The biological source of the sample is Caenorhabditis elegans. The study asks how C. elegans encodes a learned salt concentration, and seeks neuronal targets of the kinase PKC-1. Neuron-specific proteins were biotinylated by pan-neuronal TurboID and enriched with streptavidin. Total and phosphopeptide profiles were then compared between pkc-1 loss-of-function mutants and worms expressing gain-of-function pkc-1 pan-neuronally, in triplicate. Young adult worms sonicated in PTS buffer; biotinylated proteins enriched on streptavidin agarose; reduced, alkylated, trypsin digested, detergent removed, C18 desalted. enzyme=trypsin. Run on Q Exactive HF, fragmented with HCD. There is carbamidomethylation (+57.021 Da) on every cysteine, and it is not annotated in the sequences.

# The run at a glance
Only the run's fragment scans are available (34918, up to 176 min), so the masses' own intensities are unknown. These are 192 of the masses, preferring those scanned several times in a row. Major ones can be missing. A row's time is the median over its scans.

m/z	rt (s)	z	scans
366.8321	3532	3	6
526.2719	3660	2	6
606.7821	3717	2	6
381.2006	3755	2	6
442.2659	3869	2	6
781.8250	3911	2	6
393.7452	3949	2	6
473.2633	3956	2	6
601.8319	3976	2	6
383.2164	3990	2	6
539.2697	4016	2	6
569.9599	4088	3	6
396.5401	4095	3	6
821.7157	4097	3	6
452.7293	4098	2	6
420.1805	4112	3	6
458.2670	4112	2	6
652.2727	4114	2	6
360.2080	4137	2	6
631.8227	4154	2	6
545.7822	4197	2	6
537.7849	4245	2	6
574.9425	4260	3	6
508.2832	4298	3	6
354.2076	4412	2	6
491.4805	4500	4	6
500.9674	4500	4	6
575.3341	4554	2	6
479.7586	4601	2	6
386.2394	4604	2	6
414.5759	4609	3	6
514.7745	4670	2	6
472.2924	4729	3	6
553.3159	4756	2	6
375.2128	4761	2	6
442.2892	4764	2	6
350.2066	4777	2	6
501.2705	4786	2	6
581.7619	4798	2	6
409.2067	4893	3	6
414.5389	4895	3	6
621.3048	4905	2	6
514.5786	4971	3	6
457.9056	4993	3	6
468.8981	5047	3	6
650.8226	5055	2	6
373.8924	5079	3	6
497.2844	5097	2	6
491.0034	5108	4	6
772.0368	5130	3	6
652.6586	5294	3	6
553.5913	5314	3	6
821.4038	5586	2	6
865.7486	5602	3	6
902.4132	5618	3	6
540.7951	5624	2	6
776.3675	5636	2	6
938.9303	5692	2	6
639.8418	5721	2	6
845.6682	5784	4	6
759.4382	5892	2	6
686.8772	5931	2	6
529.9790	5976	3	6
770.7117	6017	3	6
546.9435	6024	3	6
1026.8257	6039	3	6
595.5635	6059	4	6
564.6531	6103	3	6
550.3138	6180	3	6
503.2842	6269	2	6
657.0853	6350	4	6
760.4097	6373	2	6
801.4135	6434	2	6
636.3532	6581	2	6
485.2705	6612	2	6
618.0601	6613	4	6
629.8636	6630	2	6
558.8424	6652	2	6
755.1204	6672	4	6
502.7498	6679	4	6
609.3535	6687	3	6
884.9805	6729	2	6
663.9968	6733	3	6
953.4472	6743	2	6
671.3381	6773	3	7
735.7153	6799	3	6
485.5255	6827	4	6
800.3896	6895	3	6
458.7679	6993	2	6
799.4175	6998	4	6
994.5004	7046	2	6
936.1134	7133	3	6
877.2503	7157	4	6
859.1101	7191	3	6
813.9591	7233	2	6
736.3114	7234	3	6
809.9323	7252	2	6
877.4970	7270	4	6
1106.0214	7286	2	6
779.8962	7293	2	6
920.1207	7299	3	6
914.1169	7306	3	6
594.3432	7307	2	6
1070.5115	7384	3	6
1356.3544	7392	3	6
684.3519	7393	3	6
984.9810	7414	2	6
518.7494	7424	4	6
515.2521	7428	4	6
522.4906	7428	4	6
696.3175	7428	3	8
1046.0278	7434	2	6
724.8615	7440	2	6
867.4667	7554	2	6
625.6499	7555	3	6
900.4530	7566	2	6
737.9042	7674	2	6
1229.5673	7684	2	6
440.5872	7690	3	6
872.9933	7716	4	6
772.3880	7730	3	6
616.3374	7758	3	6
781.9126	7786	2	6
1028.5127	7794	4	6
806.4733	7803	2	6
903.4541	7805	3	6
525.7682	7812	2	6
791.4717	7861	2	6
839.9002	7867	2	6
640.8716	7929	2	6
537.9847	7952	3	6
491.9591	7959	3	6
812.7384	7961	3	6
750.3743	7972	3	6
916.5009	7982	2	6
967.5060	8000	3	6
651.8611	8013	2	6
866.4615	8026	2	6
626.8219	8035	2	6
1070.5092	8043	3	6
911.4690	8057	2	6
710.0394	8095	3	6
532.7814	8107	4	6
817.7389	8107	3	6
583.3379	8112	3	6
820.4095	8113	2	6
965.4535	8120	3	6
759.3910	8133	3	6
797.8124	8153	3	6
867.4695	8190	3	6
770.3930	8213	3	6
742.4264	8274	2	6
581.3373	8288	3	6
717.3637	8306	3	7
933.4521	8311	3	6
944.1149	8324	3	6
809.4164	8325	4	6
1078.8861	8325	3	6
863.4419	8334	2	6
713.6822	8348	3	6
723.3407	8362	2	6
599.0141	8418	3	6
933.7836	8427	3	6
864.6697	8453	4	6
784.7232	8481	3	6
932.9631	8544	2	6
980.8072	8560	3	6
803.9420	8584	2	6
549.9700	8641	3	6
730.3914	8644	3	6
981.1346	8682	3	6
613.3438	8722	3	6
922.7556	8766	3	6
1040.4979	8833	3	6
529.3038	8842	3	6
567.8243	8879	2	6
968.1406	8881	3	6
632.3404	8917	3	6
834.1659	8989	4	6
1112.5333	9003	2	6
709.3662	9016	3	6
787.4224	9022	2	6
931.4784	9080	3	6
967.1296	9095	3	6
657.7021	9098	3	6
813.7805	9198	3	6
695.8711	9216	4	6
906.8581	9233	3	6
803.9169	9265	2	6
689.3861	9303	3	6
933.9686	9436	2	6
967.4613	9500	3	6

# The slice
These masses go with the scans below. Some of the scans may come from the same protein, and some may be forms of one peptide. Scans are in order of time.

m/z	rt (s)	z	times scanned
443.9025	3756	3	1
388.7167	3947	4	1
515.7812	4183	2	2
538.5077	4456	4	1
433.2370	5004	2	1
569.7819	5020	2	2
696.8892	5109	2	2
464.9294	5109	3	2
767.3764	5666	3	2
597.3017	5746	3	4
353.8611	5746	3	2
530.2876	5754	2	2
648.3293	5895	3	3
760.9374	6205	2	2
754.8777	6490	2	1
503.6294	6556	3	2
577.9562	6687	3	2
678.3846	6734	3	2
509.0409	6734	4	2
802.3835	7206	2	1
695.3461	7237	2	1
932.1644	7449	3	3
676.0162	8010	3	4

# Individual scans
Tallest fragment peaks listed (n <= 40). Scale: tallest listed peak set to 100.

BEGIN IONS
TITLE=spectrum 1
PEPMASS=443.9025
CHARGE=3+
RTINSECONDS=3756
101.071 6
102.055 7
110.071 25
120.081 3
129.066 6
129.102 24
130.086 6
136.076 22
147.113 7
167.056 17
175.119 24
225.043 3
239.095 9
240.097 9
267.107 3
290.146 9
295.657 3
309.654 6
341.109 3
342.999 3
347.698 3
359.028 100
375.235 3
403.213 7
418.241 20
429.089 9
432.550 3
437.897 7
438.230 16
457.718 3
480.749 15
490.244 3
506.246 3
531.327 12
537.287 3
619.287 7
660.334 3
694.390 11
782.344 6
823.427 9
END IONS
Explained peaks: y1 = 175.119, y2 = 290.146, y3 = 418.241, y4 = 531.327, y5 = 694.390, y5 2+ = 347.698, y6 = 823.427, y7 2+ = 480.749, y8 2+ = 537.287, y6-H2O 2+ = 403.213, b2-NH3 = 240.097, b4-NH3 = 490.244, b5-NH3 = 619.287, b5-H2O 2+ = 309.654, b6-NH3 = 782.344, a1 = 101.071, parent-H2O 3+ = 437.897, parent-NH3 3+ = 438.230, int. HE = 267.107, Imm-E = 102.055, Imm-H = 110.071, Imm-Y = 136.076
Rank 1: QQLHEYIKDR (prob. 0.99)
Protein: Nucleolar protein 56 (nol-56, Q21276)

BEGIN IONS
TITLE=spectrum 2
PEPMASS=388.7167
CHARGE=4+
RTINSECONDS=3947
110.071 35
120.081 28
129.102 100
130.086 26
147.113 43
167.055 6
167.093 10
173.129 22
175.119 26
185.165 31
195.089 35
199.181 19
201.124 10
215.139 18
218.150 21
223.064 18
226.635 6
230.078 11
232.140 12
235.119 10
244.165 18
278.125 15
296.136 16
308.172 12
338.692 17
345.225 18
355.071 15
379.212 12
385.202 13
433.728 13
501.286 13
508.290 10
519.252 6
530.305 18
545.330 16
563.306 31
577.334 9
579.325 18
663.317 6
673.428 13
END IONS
Explained peaks: y1 = 147.113, y2 = 218.150, y5 = 545.330, y6 = 673.428, y9 2+ = 501.286, b3 = 296.136, y1-H2O = 129.102, y1-NH3 = 130.086, y2-NH3 = 201.124, b3-H2O = 278.125, int. GHL = 308.172, int. GHLA = 379.212, Imm-H = 110.071
Rank 1: TGHLAAN[Deamidated]NVKVEVAK (prob. 0.50); alternatively TGHLAANN[Deamidated]VKVEVAK (prob. 0.40)
The site of the modification is ambiguous.
Protein: Large ribosomal subunit protein eL22 (rpl-22, P52819)

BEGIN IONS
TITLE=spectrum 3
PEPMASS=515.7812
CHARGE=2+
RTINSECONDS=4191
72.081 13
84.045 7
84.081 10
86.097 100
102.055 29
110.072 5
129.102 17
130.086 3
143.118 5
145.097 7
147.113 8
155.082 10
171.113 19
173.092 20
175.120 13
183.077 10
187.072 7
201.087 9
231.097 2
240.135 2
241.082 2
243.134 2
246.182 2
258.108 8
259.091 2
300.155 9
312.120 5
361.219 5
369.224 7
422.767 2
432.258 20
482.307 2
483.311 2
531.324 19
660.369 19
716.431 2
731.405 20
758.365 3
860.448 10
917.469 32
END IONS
Explained peaks: y1 = 175.120, y3 = 361.219, y4 = 432.258, y5 = 531.324, y6 = 660.369, y7 = 731.405, y8 = 860.448, y9 = 917.469, b2 = 171.113, b3 = 300.155, a2 = 143.118, int. EA-CO = 173.092, int. EA-H2O = 183.077, int. GE = 187.072, int. EA = 201.087, int. GEA = 258.108, Imm-V = 72.081, Imm-E-H2O = 84.045, Imm-L/I = 86.097, Imm-E = 102.055
Rank 1: IGEAEVASVR (prob. 0.99)
Protein: Phosphoglucomutase-2 (pgm-2, O45934)

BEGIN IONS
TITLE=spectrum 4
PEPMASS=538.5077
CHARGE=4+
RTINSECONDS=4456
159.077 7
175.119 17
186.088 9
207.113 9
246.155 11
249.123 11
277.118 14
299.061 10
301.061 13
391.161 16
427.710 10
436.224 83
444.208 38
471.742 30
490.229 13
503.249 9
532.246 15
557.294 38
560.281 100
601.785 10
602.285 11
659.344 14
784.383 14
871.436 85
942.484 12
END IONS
Explained peaks: y1 = 175.119, y4 = 532.246, y7 = 871.436, y7 2+ = 436.224, y8 = 942.484, y8 2+ = 471.742, y10 2+ = 601.785, b4 = 444.208, b5 = 557.294, y7-NH3 2+ = 427.710, b8-H2O = 784.383, int. TG = 159.077, int. FE-CO = 249.123, int. FE = 277.118, y10 2+ M+1 = 602.285
Rank 1: KGEEITGSFEMAPNKNNER (prob. 0.90)
Protein: Protein arginine N-methyltransferase 1 (prmt-1, Q9U2X0)

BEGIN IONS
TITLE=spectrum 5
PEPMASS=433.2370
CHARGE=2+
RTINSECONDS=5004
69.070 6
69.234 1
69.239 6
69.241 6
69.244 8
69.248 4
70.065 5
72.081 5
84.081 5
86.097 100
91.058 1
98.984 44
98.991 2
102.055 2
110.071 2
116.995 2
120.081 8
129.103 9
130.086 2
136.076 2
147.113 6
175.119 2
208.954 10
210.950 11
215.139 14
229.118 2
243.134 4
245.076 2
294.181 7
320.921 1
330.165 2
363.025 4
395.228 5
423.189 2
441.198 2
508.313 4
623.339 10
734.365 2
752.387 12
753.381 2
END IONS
Explained peaks: y1 = 147.113, y2 = 294.181, y3 = 395.228, y4 = 508.313, y5 = 623.339, y6 = 752.387, b2 = 243.134, y1-H2O = 129.103, y1-NH3 = 130.086, a2 = 215.139, a3 = 330.165, int. DL = 229.118, int. ED = 245.076, Imm-K-NH3 = 84.081, Imm-L/I = 86.097, Imm-E = 102.055, Imm-F = 120.081
Rank 1: IEDLTFK (prob. 0.99)
Protein: Protein arginine N-methyltransferase 1 (prmt-1, Q9U2X0)

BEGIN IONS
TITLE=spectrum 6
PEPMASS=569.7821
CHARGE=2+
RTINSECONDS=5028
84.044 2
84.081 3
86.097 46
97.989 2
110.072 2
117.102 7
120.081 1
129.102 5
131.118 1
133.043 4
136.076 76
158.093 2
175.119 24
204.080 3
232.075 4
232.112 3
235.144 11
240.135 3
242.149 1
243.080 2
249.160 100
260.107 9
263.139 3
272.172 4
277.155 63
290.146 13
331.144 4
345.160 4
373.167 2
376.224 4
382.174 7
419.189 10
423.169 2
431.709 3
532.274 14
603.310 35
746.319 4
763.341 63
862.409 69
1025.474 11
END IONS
Explained peaks: y1 = 175.119, y2 = 290.146, y3 = 419.189, y4 = 532.274, y5 = 603.310, y6 = 763.341, y6 2+ = 382.174, y7 = 862.409, y7 2+ = 431.709, y8 = 1025.474, b2 = 277.155, b3 = 376.224, y1-NH3 = 158.093, y6-NH3 = 746.319, y6-H2O 2+ = 373.167, a2 = 249.160, int. CA-CO = 204.080, int. CA = 232.075, int. VC-CO = 232.112, int. YV-CO = 235.144, int. VC = 260.107, int. YV = 263.139, int. VCA = 331.144, int. CAI = 345.160, int. YVC = 423.169, Imm-E-H2O = 84.044, Imm-L/I = 86.097, Imm-C(cam) = 133.043, Imm-Y = 136.076
Rank 1: LYVCAIEDR (prob. 0.99)
Protein: Protein arginine N-methyltransferase 1 (prmt-1, Q9U2X0)

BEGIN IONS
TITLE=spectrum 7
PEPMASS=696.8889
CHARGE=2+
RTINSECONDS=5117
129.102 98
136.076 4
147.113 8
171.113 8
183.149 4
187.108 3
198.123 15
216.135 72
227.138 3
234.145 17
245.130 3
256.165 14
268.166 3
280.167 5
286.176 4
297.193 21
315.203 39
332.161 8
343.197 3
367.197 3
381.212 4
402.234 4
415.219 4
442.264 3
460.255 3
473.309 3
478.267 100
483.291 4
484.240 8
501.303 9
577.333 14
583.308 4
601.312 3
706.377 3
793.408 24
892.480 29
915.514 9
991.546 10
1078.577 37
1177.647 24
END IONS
Explained peaks: y1 = 147.113, y2 = 234.145, y3 = 381.212, y4 = 478.267, y5 = 577.333, y6 = 706.377, y7 = 793.408, y8 = 892.480, y9 = 991.546, y10 = 1078.577, y11 = 1177.647, b2 = 216.135, b3 = 315.203, b4 = 402.234, b5 = 501.303, b9 = 915.514, y1-H2O = 129.102, y4-H2O = 460.255, b2-H2O = 198.123, b3-H2O = 297.193, b5-H2O = 483.291, a5 = 473.309, int. VS = 187.108, int. PF = 245.130, int. VSV-H2O = 268.166, int. VSV = 286.176, int. PFS = 332.161, int. VVSE = 415.219
Rank 1: SKVSVVSEVPFSK (prob. 0.99)
Protein: Large ribosomal subunit protein eL22 (rpl-22, P52819)

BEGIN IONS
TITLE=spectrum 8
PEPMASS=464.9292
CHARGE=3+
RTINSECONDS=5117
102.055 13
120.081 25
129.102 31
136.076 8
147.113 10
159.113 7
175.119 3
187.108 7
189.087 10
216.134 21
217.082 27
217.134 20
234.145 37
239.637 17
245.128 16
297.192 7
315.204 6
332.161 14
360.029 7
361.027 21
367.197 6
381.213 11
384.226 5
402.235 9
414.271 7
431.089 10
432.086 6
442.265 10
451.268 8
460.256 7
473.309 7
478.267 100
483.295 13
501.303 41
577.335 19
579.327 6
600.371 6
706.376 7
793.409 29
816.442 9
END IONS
Same neutral mass as scan 7, at another charge and at about the same time. Recurring here: that scan's b5, y1, y2, y3, y4, y5, y6 and y7.
Explained peaks: y1 = 147.113, y2 = 234.145, y3 = 381.213, y4 = 478.267, y4 2+ = 239.637, y5 = 577.335, y6 = 706.376, y7 = 793.409, b2 = 216.134, b3 = 315.204, b4 = 402.235, b5 = 501.303, b6 = 600.371, b8 = 816.442, y1-H2O = 129.102, y4-H2O = 460.256, b3-H2O = 297.192, b4-H2O = 384.226, b5-H2O = 483.295, a5 = 473.309, int. VS-CO = 159.113, int. VS = 187.108, int. SE-CO = 189.087, int. SE = 217.082, int. PF-CO = 217.134, int. PF = 245.128, int. PFS = 332.161, int. KVSV = 414.271, Imm-E = 102.055, Imm-F = 120.081
Rank 1: SKVSVVSEVPFSK (prob. 0.99)
Protein: Large ribosomal subunit protein eL22 (rpl-22, P52819)

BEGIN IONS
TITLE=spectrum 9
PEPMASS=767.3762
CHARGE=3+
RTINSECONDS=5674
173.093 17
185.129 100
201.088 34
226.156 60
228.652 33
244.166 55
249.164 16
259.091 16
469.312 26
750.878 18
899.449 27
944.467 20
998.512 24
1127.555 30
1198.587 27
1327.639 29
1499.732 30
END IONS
Explained peaks: y2 = 244.166, y4 = 469.312, y8 = 899.449, y9 = 998.512, y10 = 1127.555, y11 = 1198.587, y12 = 1327.639, y14 = 1499.732, b2 = 185.129, y2-H2O = 226.156, int. TA = 173.093, int. AE = 201.088, int. EE = 259.091
Rank 1: LAEESVTATAEAEVDEDAPKPK (prob. 0.90)
Protein: Nucleolar protein 56 (nol-56, Q21276)

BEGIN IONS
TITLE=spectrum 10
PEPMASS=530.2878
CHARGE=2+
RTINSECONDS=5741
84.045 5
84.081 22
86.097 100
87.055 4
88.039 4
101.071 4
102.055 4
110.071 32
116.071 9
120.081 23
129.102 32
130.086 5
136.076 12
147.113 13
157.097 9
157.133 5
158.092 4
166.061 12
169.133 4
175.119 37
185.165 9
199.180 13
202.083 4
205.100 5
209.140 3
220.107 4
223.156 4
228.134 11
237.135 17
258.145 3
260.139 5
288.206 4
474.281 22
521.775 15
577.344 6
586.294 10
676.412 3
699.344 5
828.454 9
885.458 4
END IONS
Explained peaks: y1 = 175.119, y2 = 288.206, y3 = 474.281, b2 = 202.083, b5 = 586.294, b7 = 885.458, y1-NH3 = 158.092, a1 = 87.055, parent-NH3 2+ = 521.775, Imm-L/I = 86.097, Imm-D = 88.039
Rank 1: NSLRDWLR (prob. 0.90)
Protein: Large ribosomal subunit protein eL22 (rpl-22, P52819)

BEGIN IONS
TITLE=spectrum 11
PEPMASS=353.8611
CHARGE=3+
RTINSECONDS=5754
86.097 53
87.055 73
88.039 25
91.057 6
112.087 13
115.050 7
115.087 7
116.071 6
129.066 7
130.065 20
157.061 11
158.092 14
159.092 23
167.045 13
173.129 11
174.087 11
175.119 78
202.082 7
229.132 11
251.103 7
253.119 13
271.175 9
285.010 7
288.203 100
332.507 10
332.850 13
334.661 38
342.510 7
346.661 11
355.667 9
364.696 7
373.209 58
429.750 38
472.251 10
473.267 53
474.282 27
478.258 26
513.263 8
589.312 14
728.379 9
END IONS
Same neutral mass as scan 10, in a different charge state and at about the same time. The peaks in common include scan 10's b2, y1, y2 and y3.
Explained peaks: y1 = 175.119, y2 = 288.203, y3 = 474.282, y4 = 589.312, y5 2+ = 373.209, y6 2+ = 429.750, y7 2+ = 473.267, b2 = 202.082, y1-NH3 = 158.092, y2-NH3 = 271.175, y3-NH3 2+ = 229.132, y5-NH3 = 728.379, y5-NH3 2+ = 364.696, a1 = 87.055, a2 = 174.087, int. SLRD = 472.251, Imm-L/I = 86.097, Imm-D = 88.039, Imm-R-NH3 = 112.087, Imm-W = 159.092
Rank 1: NSLRDWLR (prob. 0.99)
Protein: Large ribosomal subunit protein eL22 (rpl-22, P52819)

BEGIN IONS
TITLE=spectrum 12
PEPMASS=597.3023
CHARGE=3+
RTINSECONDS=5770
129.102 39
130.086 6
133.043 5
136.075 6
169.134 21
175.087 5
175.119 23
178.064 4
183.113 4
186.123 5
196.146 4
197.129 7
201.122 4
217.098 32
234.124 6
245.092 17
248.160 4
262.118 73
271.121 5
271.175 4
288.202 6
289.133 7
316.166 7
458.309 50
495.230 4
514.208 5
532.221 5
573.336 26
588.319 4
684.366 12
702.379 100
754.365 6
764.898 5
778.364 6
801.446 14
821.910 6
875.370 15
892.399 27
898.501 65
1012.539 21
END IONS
Explained peaks: y1 = 175.119, y2 = 288.202, y4 = 458.309, y5 = 573.336, y6 = 702.379, y7 = 801.446, y8 = 898.501, y9 = 1012.539, y13 2+ = 764.898, y14 2+ = 821.910, b2 = 262.118, b7 = 892.399, b8 2+ = 495.230, y2-NH3 = 271.175, y6-H2O = 684.366, b2-NH3 = 245.092, b7-NH3 = 875.370, a2 = 234.124, int. PV-CO = 169.134, int. PV = 197.129, int. CK = 289.133, int. ECKN = 532.221, Imm-C(cam) = 133.043
Rank 1: FNVECKNPVEDGILR (prob. 0.99)
Protein: Large ribosomal subunit protein eL22 (rpl-22, P52819)

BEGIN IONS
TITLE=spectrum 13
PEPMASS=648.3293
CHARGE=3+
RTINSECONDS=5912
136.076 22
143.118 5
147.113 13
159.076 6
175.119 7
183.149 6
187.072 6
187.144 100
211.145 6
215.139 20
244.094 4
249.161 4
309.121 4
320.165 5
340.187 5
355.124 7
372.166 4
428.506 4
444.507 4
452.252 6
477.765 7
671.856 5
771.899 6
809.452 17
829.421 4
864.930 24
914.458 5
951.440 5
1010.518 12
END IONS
Explained peaks: y1 = 147.113, y4 = 452.252, y9 = 1010.518, y12 2+ = 671.856, y14 2+ = 771.899, y16 2+ = 864.930, b2 = 215.139, a2 = 187.144, int. TG = 159.076, int. AD = 187.072, int. NE = 244.094
Rank 1: TIADAEGFKNETTLTGFK (prob. 0.90)
Protein: Phosphoglucomutase-2 (pgm-2, O45934)

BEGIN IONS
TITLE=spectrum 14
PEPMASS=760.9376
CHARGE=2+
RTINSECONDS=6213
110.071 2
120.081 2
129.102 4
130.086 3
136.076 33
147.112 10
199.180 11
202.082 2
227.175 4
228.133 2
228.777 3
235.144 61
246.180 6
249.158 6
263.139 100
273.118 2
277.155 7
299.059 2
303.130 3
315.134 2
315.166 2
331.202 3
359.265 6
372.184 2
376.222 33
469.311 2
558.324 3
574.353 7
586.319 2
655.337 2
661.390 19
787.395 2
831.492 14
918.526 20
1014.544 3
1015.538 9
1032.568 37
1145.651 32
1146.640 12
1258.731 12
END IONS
Explained peaks: y1 = 147.112, y2 = 246.180, y3 = 359.265, y5 = 574.353, y6 = 661.390, y8 = 831.492, y9 = 918.526, y10 = 1032.568, y11 = 1145.651, y12 = 1258.731, b2 = 263.139, b3 = 376.222, y1-H2O = 129.102, y1-NH3 = 130.086, y4-H2O = 469.311, y10-NH3 = 1015.538, b5-NH3 = 586.319, a2 = 235.144, int. IL-CO = 199.180, int. NS = 202.082, int. IL = 227.175, int. LN = 228.133, int. YI-CO = 249.158, int. NSA = 273.118, int. YI = 277.155, int. SSQ = 303.130, int. LNS = 315.166, Imm-Y = 136.076
Rank 1: VYILNSAVSSQIVK (prob. 0.99)
Protein: Phosphoglucomutase-2 (pgm-2, O45934)

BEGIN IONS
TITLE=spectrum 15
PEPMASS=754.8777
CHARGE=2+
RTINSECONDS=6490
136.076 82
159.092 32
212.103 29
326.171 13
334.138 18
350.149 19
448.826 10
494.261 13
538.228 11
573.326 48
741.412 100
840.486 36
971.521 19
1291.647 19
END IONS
Explained peaks: y5 = 573.326, y7 = 741.412, y8 = 840.486, y9 = 971.521, b4 = 538.228, b3-H2O = 334.138, int. PEV = 326.171, int. YW = 350.149, int. PAPEV = 494.261, Imm-Y = 136.076, Imm-W = 159.092
Rank 1: STYWMVPAPEVTK (prob. 0.90)
Protein: Phosphoglucomutase-2 (pgm-2, O45934)

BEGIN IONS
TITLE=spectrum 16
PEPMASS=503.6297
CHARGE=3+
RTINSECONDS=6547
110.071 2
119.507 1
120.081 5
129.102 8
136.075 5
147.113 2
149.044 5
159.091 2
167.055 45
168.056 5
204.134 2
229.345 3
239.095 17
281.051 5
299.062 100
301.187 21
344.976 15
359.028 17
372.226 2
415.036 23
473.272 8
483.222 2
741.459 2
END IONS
Explained peaks: y1 = 147.113, y2 = 204.134, y3 = 301.187, y4 = 372.226, y5 = 473.272, y1-H2O = 129.102, Imm-Y = 136.075
Rank 1: IKYYIELITAPGK (prob. 0.90)
Protein: Phosphoglucomutase-2 (pgm-2, O45934)

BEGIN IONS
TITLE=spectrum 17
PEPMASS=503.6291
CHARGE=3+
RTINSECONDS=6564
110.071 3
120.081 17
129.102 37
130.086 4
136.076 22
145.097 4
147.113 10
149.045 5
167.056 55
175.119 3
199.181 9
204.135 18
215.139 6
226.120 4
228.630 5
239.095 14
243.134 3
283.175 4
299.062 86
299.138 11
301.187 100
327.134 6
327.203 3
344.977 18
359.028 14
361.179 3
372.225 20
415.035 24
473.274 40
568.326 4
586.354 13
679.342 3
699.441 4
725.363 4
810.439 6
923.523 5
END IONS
The same precursor as scan 16 and at about the same time. The peaks in common include that scan's y1, y2, y3, y4 and y5.
Explained peaks: y1 = 147.113, y2 = 204.135, y3 = 301.187, y4 = 372.225, y5 = 473.274, y6 = 586.354, y7 = 699.441, b6 = 810.439, b7 = 923.523, y1-H2O = 129.102, y1-NH3 = 130.086, y3-H2O = 283.175, int. IT = 215.139, int. APG = 226.120, int. IE = 243.134, int. YY-CO = 299.138, int. YY = 327.134, Imm-Y = 136.076
Rank 1: IKYYIELITAPGK (prob. 0.99)
Protein: Phosphoglucomutase-2 (pgm-2, O45934)

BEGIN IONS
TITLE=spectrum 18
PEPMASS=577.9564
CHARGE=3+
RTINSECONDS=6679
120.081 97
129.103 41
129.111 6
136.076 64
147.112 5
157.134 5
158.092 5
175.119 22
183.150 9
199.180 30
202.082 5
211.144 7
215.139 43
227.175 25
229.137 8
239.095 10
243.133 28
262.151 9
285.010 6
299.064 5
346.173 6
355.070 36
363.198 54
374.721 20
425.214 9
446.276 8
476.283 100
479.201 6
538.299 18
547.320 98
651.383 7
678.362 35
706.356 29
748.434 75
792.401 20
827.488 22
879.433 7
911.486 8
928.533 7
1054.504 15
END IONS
Explained peaks: y1 = 175.119, y2 = 262.151, y3 = 363.198, y4 = 476.283, y5 = 547.320, y6 = 678.362, y7 = 792.401, y8 = 879.433, b4 = 446.276, b6 = 706.356, b9 = 1054.504, y1-NH3 = 158.092, y3-NH3 = 346.173, b2-NH3 = 211.144, int. SN = 202.082, int. LT = 215.139, Imm-F = 120.081
Rank 1: KVFAMEFSNMALTSR (prob. 0.99)
Protein: Protein arginine N-methyltransferase 1 (prmt-1, Q9U2X0)

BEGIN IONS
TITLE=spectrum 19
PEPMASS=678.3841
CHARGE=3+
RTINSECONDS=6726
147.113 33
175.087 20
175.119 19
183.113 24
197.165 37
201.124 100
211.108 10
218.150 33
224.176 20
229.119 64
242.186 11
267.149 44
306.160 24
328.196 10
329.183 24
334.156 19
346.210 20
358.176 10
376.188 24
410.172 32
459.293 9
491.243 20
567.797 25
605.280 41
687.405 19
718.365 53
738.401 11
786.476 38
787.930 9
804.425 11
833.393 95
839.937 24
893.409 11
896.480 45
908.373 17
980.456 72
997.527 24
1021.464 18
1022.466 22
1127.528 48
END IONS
Explained peaks: y1 = 147.113, y2 = 218.150, y3 = 346.210, y4 = 459.293, y6 = 687.405, y7 = 786.476, y14 2+ = 804.425, y15 2+ = 839.937, y16 2+ = 896.480, b2 = 242.186, b6 2+ = 328.196, b9 = 997.527, b10 2+ = 567.797, b13 2+ = 738.401, b14 2+ = 787.930, y2-NH3 = 201.124, y3-NH3 = 329.183, b2-H2O = 224.176
Rank 1: KIIADNNLDHIVEVIQAK (prob. 0.99)
Protein: Protein arginine N-methyltransferase 1 (prmt-1, Q9U2X0)
Probably mixed in: EVFFDLNGQMR, charge 2, m/z 678.32; its peaks: y1 = 175.119, b2 = 229.119, y2 = 306.160, b3 = 376.188, y4 = 491.243, y5 = 605.280, y6 = 718.365, y7 = 833.393, y8 = 980.456, y9 = 1127.528

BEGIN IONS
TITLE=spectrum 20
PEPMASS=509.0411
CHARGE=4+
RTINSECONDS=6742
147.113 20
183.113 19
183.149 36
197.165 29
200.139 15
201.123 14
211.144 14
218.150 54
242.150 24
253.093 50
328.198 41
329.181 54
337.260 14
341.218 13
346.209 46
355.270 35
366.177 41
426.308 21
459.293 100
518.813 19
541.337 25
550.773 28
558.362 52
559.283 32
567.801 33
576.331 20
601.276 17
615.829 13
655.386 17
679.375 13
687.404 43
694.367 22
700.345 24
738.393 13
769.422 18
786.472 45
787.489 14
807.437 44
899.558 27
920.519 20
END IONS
Same neutral mass as scan 19, in a different charge state and at about the same time. Shared peaks include that scan's b10 2+, b13 2+, y1, y2, y3, y4, y6 and y7.
Explained peaks: y1 = 147.113, y2 = 218.150, y3 = 346.209, y4 = 459.293, y5 = 558.362, y6 = 687.404, y7 = 786.472, y8 = 899.558, y9 2+ = 518.813, y10 2+ = 576.331, b3 = 355.270, b4 = 426.308, b5 = 541.337, b6 = 655.386, b7 = 769.422, b10 2+ = 567.801, b13 2+ = 738.393, y2-H2O = 200.139, y2-NH3 = 201.123, y3-H2O = 328.198, y3-NH3 = 329.181, b3-H2O = 337.260, b10-NH3 2+ = 559.283, b11-NH3 2+ = 615.829, int. IQ = 242.150, int. DH = 253.093, int. VIQ = 341.218, int. LDH = 366.177
Rank 1: KIIADNNLDHIVEVIQAK (prob. 0.99)
Protein: Protein arginine N-methyltransferase 1 (prmt-1, Q9U2X0)

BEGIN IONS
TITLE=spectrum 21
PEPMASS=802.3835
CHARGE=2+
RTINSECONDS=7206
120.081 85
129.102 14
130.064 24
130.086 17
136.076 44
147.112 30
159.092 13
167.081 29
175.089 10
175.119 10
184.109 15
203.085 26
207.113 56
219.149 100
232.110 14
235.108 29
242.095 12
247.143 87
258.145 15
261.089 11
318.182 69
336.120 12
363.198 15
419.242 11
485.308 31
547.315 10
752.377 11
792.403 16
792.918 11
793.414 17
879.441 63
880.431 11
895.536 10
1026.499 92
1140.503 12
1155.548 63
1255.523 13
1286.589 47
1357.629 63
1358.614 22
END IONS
Relative to scan 18, this peptide measures about 128.09 Da lighter. The peaks in common include that scan's y1, y3, y5, y7 and y8. Shifted by that mass: that scan's b4 to 318.182 (b3 here).
Explained peaks: y1 = 175.119, y3 = 363.198, y5 = 547.315, y7 = 792.403, y8 = 879.441, y9 = 1026.499, y10 = 1155.548, y11 = 1286.589, y12 = 1357.629, b2 = 247.143, b3 = 318.182, a2 = 219.149, int. AM-CO = 175.089, int. AM = 203.085, int. FS-CO = 207.113, int. FS = 235.108, int. ME = 261.089, Imm-F = 120.081
Rank 1: VFAMEFSNMALTSR (prob. 0.99)
Protein: Protein arginine N-methyltransferase 1 (prmt-1, Q9U2X0)

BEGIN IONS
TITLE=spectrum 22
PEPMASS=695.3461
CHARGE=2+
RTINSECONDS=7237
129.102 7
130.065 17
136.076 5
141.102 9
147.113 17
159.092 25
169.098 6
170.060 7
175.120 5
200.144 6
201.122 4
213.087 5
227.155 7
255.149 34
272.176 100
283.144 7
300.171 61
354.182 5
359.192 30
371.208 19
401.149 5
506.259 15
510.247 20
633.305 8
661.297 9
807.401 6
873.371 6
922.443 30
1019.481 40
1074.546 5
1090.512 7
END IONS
Explained peaks: y1 = 147.113, y3 = 359.192, y4 = 506.259, y7 = 807.401, y8 = 922.443, y9 = 1019.481, y9 2+ = 510.247, y10 = 1090.512, b2 = 300.171, b3 = 371.208, y1-H2O = 129.102, a2 = 272.176, int. AP-CO = 141.102, int. AP = 169.098, int. PN[Deamidated] = 213.087, int. PN[Deamidated]GM = 401.149, int. PN[Deamidated]GMLF = 661.297, Imm-W = 159.092
Rank 1: WLAPN[Deamidated]GMLFPDK (prob. 0.98)
Protein: Protein arginine N-methyltransferase 1 (prmt-1, Q9U2X0)

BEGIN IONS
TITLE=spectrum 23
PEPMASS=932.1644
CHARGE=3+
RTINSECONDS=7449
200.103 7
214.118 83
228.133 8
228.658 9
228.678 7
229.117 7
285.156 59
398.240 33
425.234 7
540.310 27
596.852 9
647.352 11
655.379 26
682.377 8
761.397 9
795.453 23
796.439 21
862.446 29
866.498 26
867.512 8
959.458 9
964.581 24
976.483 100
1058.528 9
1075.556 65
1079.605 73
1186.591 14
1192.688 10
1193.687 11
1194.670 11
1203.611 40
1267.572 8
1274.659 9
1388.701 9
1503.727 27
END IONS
Explained peaks: y5 = 647.352, y6 = 761.397, y7 = 862.446, y8 = 976.483, y9 = 1075.556, y10 = 1203.611, y11 = 1274.659, y12 = 1388.701, y13 = 1503.727, b2 = 214.118, b3 = 285.156, b4 = 398.240, b6 = 655.379, b9 = 964.581, b10 = 1079.605, b10 2+ = 540.310, b11 = 1192.688, b11 2+ = 596.852, b15 2+ = 796.439, y8-NH3 = 959.458, y9-NH3 = 1058.528, y10-NH3 = 1186.591, int. AQ = 200.103, int. QV = 228.133, int. DI = 229.117, b11 M+1 = 1193.687
Rank 1: NVAIKEPLVDIVDNAQVNTNNCLLK (prob. 0.99)
Protein: Protein arginine N-methyltransferase 1 (prmt-1, Q9U2X0)

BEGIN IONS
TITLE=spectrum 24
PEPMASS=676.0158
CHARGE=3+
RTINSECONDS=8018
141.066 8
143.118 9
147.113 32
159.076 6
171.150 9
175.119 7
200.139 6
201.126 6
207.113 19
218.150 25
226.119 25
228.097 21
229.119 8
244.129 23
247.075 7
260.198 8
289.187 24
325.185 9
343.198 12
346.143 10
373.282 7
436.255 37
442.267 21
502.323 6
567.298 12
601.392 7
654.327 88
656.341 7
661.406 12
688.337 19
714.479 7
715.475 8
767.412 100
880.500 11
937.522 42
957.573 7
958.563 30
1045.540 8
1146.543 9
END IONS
Explained peaks: y1 = 147.113, y2 = 218.150, y3 = 289.187, y4 = 436.255, y5 = 567.298, y6 = 654.327, y7 = 767.412, y8 = 880.500, y9 = 937.522, b2 = 244.129, b3 = 343.198, b4 = 442.267, b6 = 688.337, b12 = 1146.543, y2-H2O = 200.139, y2-NH3 = 201.126, b2-H2O = 226.119, b3-H2O = 325.185, int. GT-H2O = 141.066, int. GT = 159.076, int. MD = 247.075, int. VMD = 346.143
Rank 1: DKVVMDVGSGTGILSMFAAK (prob. 0.99)
Protein: Protein arginine N-methyltransferase 1 (prmt-1, Q9U2X0)

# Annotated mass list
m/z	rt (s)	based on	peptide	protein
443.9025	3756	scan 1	QQLHEYIKDR	nol-56
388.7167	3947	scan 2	TGHLAAN[Deamidated]NVKVEVAK (site uncertain)	rpl-22
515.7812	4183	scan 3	IGEAEVASVR	pgm-2
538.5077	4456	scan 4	KGEEITGSFEMAPNKNNER	prmt-1
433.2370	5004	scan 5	IEDLTFK	prmt-1
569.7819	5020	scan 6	LYVCAIEDR	prmt-1
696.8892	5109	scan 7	SKVSVVSEVPFSK	rpl-22
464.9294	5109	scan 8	SKVSVVSEVPFSK	rpl-22
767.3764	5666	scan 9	LAEESVTATAEAEVDEDAPKPK	nol-56
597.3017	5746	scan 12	FNVECKNPVEDGILR	rpl-22
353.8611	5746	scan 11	NSLRDWLR	rpl-22
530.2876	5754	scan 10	NSLRDWLR	rpl-22
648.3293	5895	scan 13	TIADAEGFKNETTLTGFK	pgm-2
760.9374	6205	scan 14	VYILNSAVSSQIVK	pgm-2
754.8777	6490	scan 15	STYWMVPAPEVTK	pgm-2
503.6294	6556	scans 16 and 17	IKYYIELITAPGK	pgm-2
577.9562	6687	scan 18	KVFAMEFSNMALTSR	prmt-1
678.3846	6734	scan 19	KIIADNNLDHIVEVIQAK	prmt-1
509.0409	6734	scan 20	KIIADNNLDHIVEVIQAK	prmt-1
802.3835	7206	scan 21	VFAMEFSNMALTSR	prmt-1
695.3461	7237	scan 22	WLAPN[Deamidated]GMLFPDK	prmt-1
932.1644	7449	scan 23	NVAIKEPLVDIVDNAQVNTNNCLLK	prmt-1
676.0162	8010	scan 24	DKVVMDVGSGTGILSMFAAK	prmt-1

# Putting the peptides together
- Scans 1 and 9: 2 peptides of Nucleolar protein 56 (nol-56, Q21276). These scans cover residues 285-294 and 455-476 of its 486 residues.
- Scans 2, 7, 8, 10, 11 and 12: 4 peptides of Large ribosomal subunit protein eL22 (rpl-22, P52819). These scans cover residues 23-37, 55-82 and 96-103 of its 130 residues.
- Scans 3, 13, 14, 15, 16 and 17: 5 peptides of Phosphoglucomutase-2 (pgm-2, O45934). These scans cover residues 358-389, 464-476, 492-501 and 548-560 of its 595 residues.
- Scans 4, 5, 6, 18, 19, 20, 21, 22, 23 and 24: 9 peptides of Protein arginine N-methyltransferase 1 (prmt-1, Q9U2X0). These scans cover residues 63-82, 87-119, 161-172, 175-183, 206-230, 239-245 and 304-322 of its 348 residues.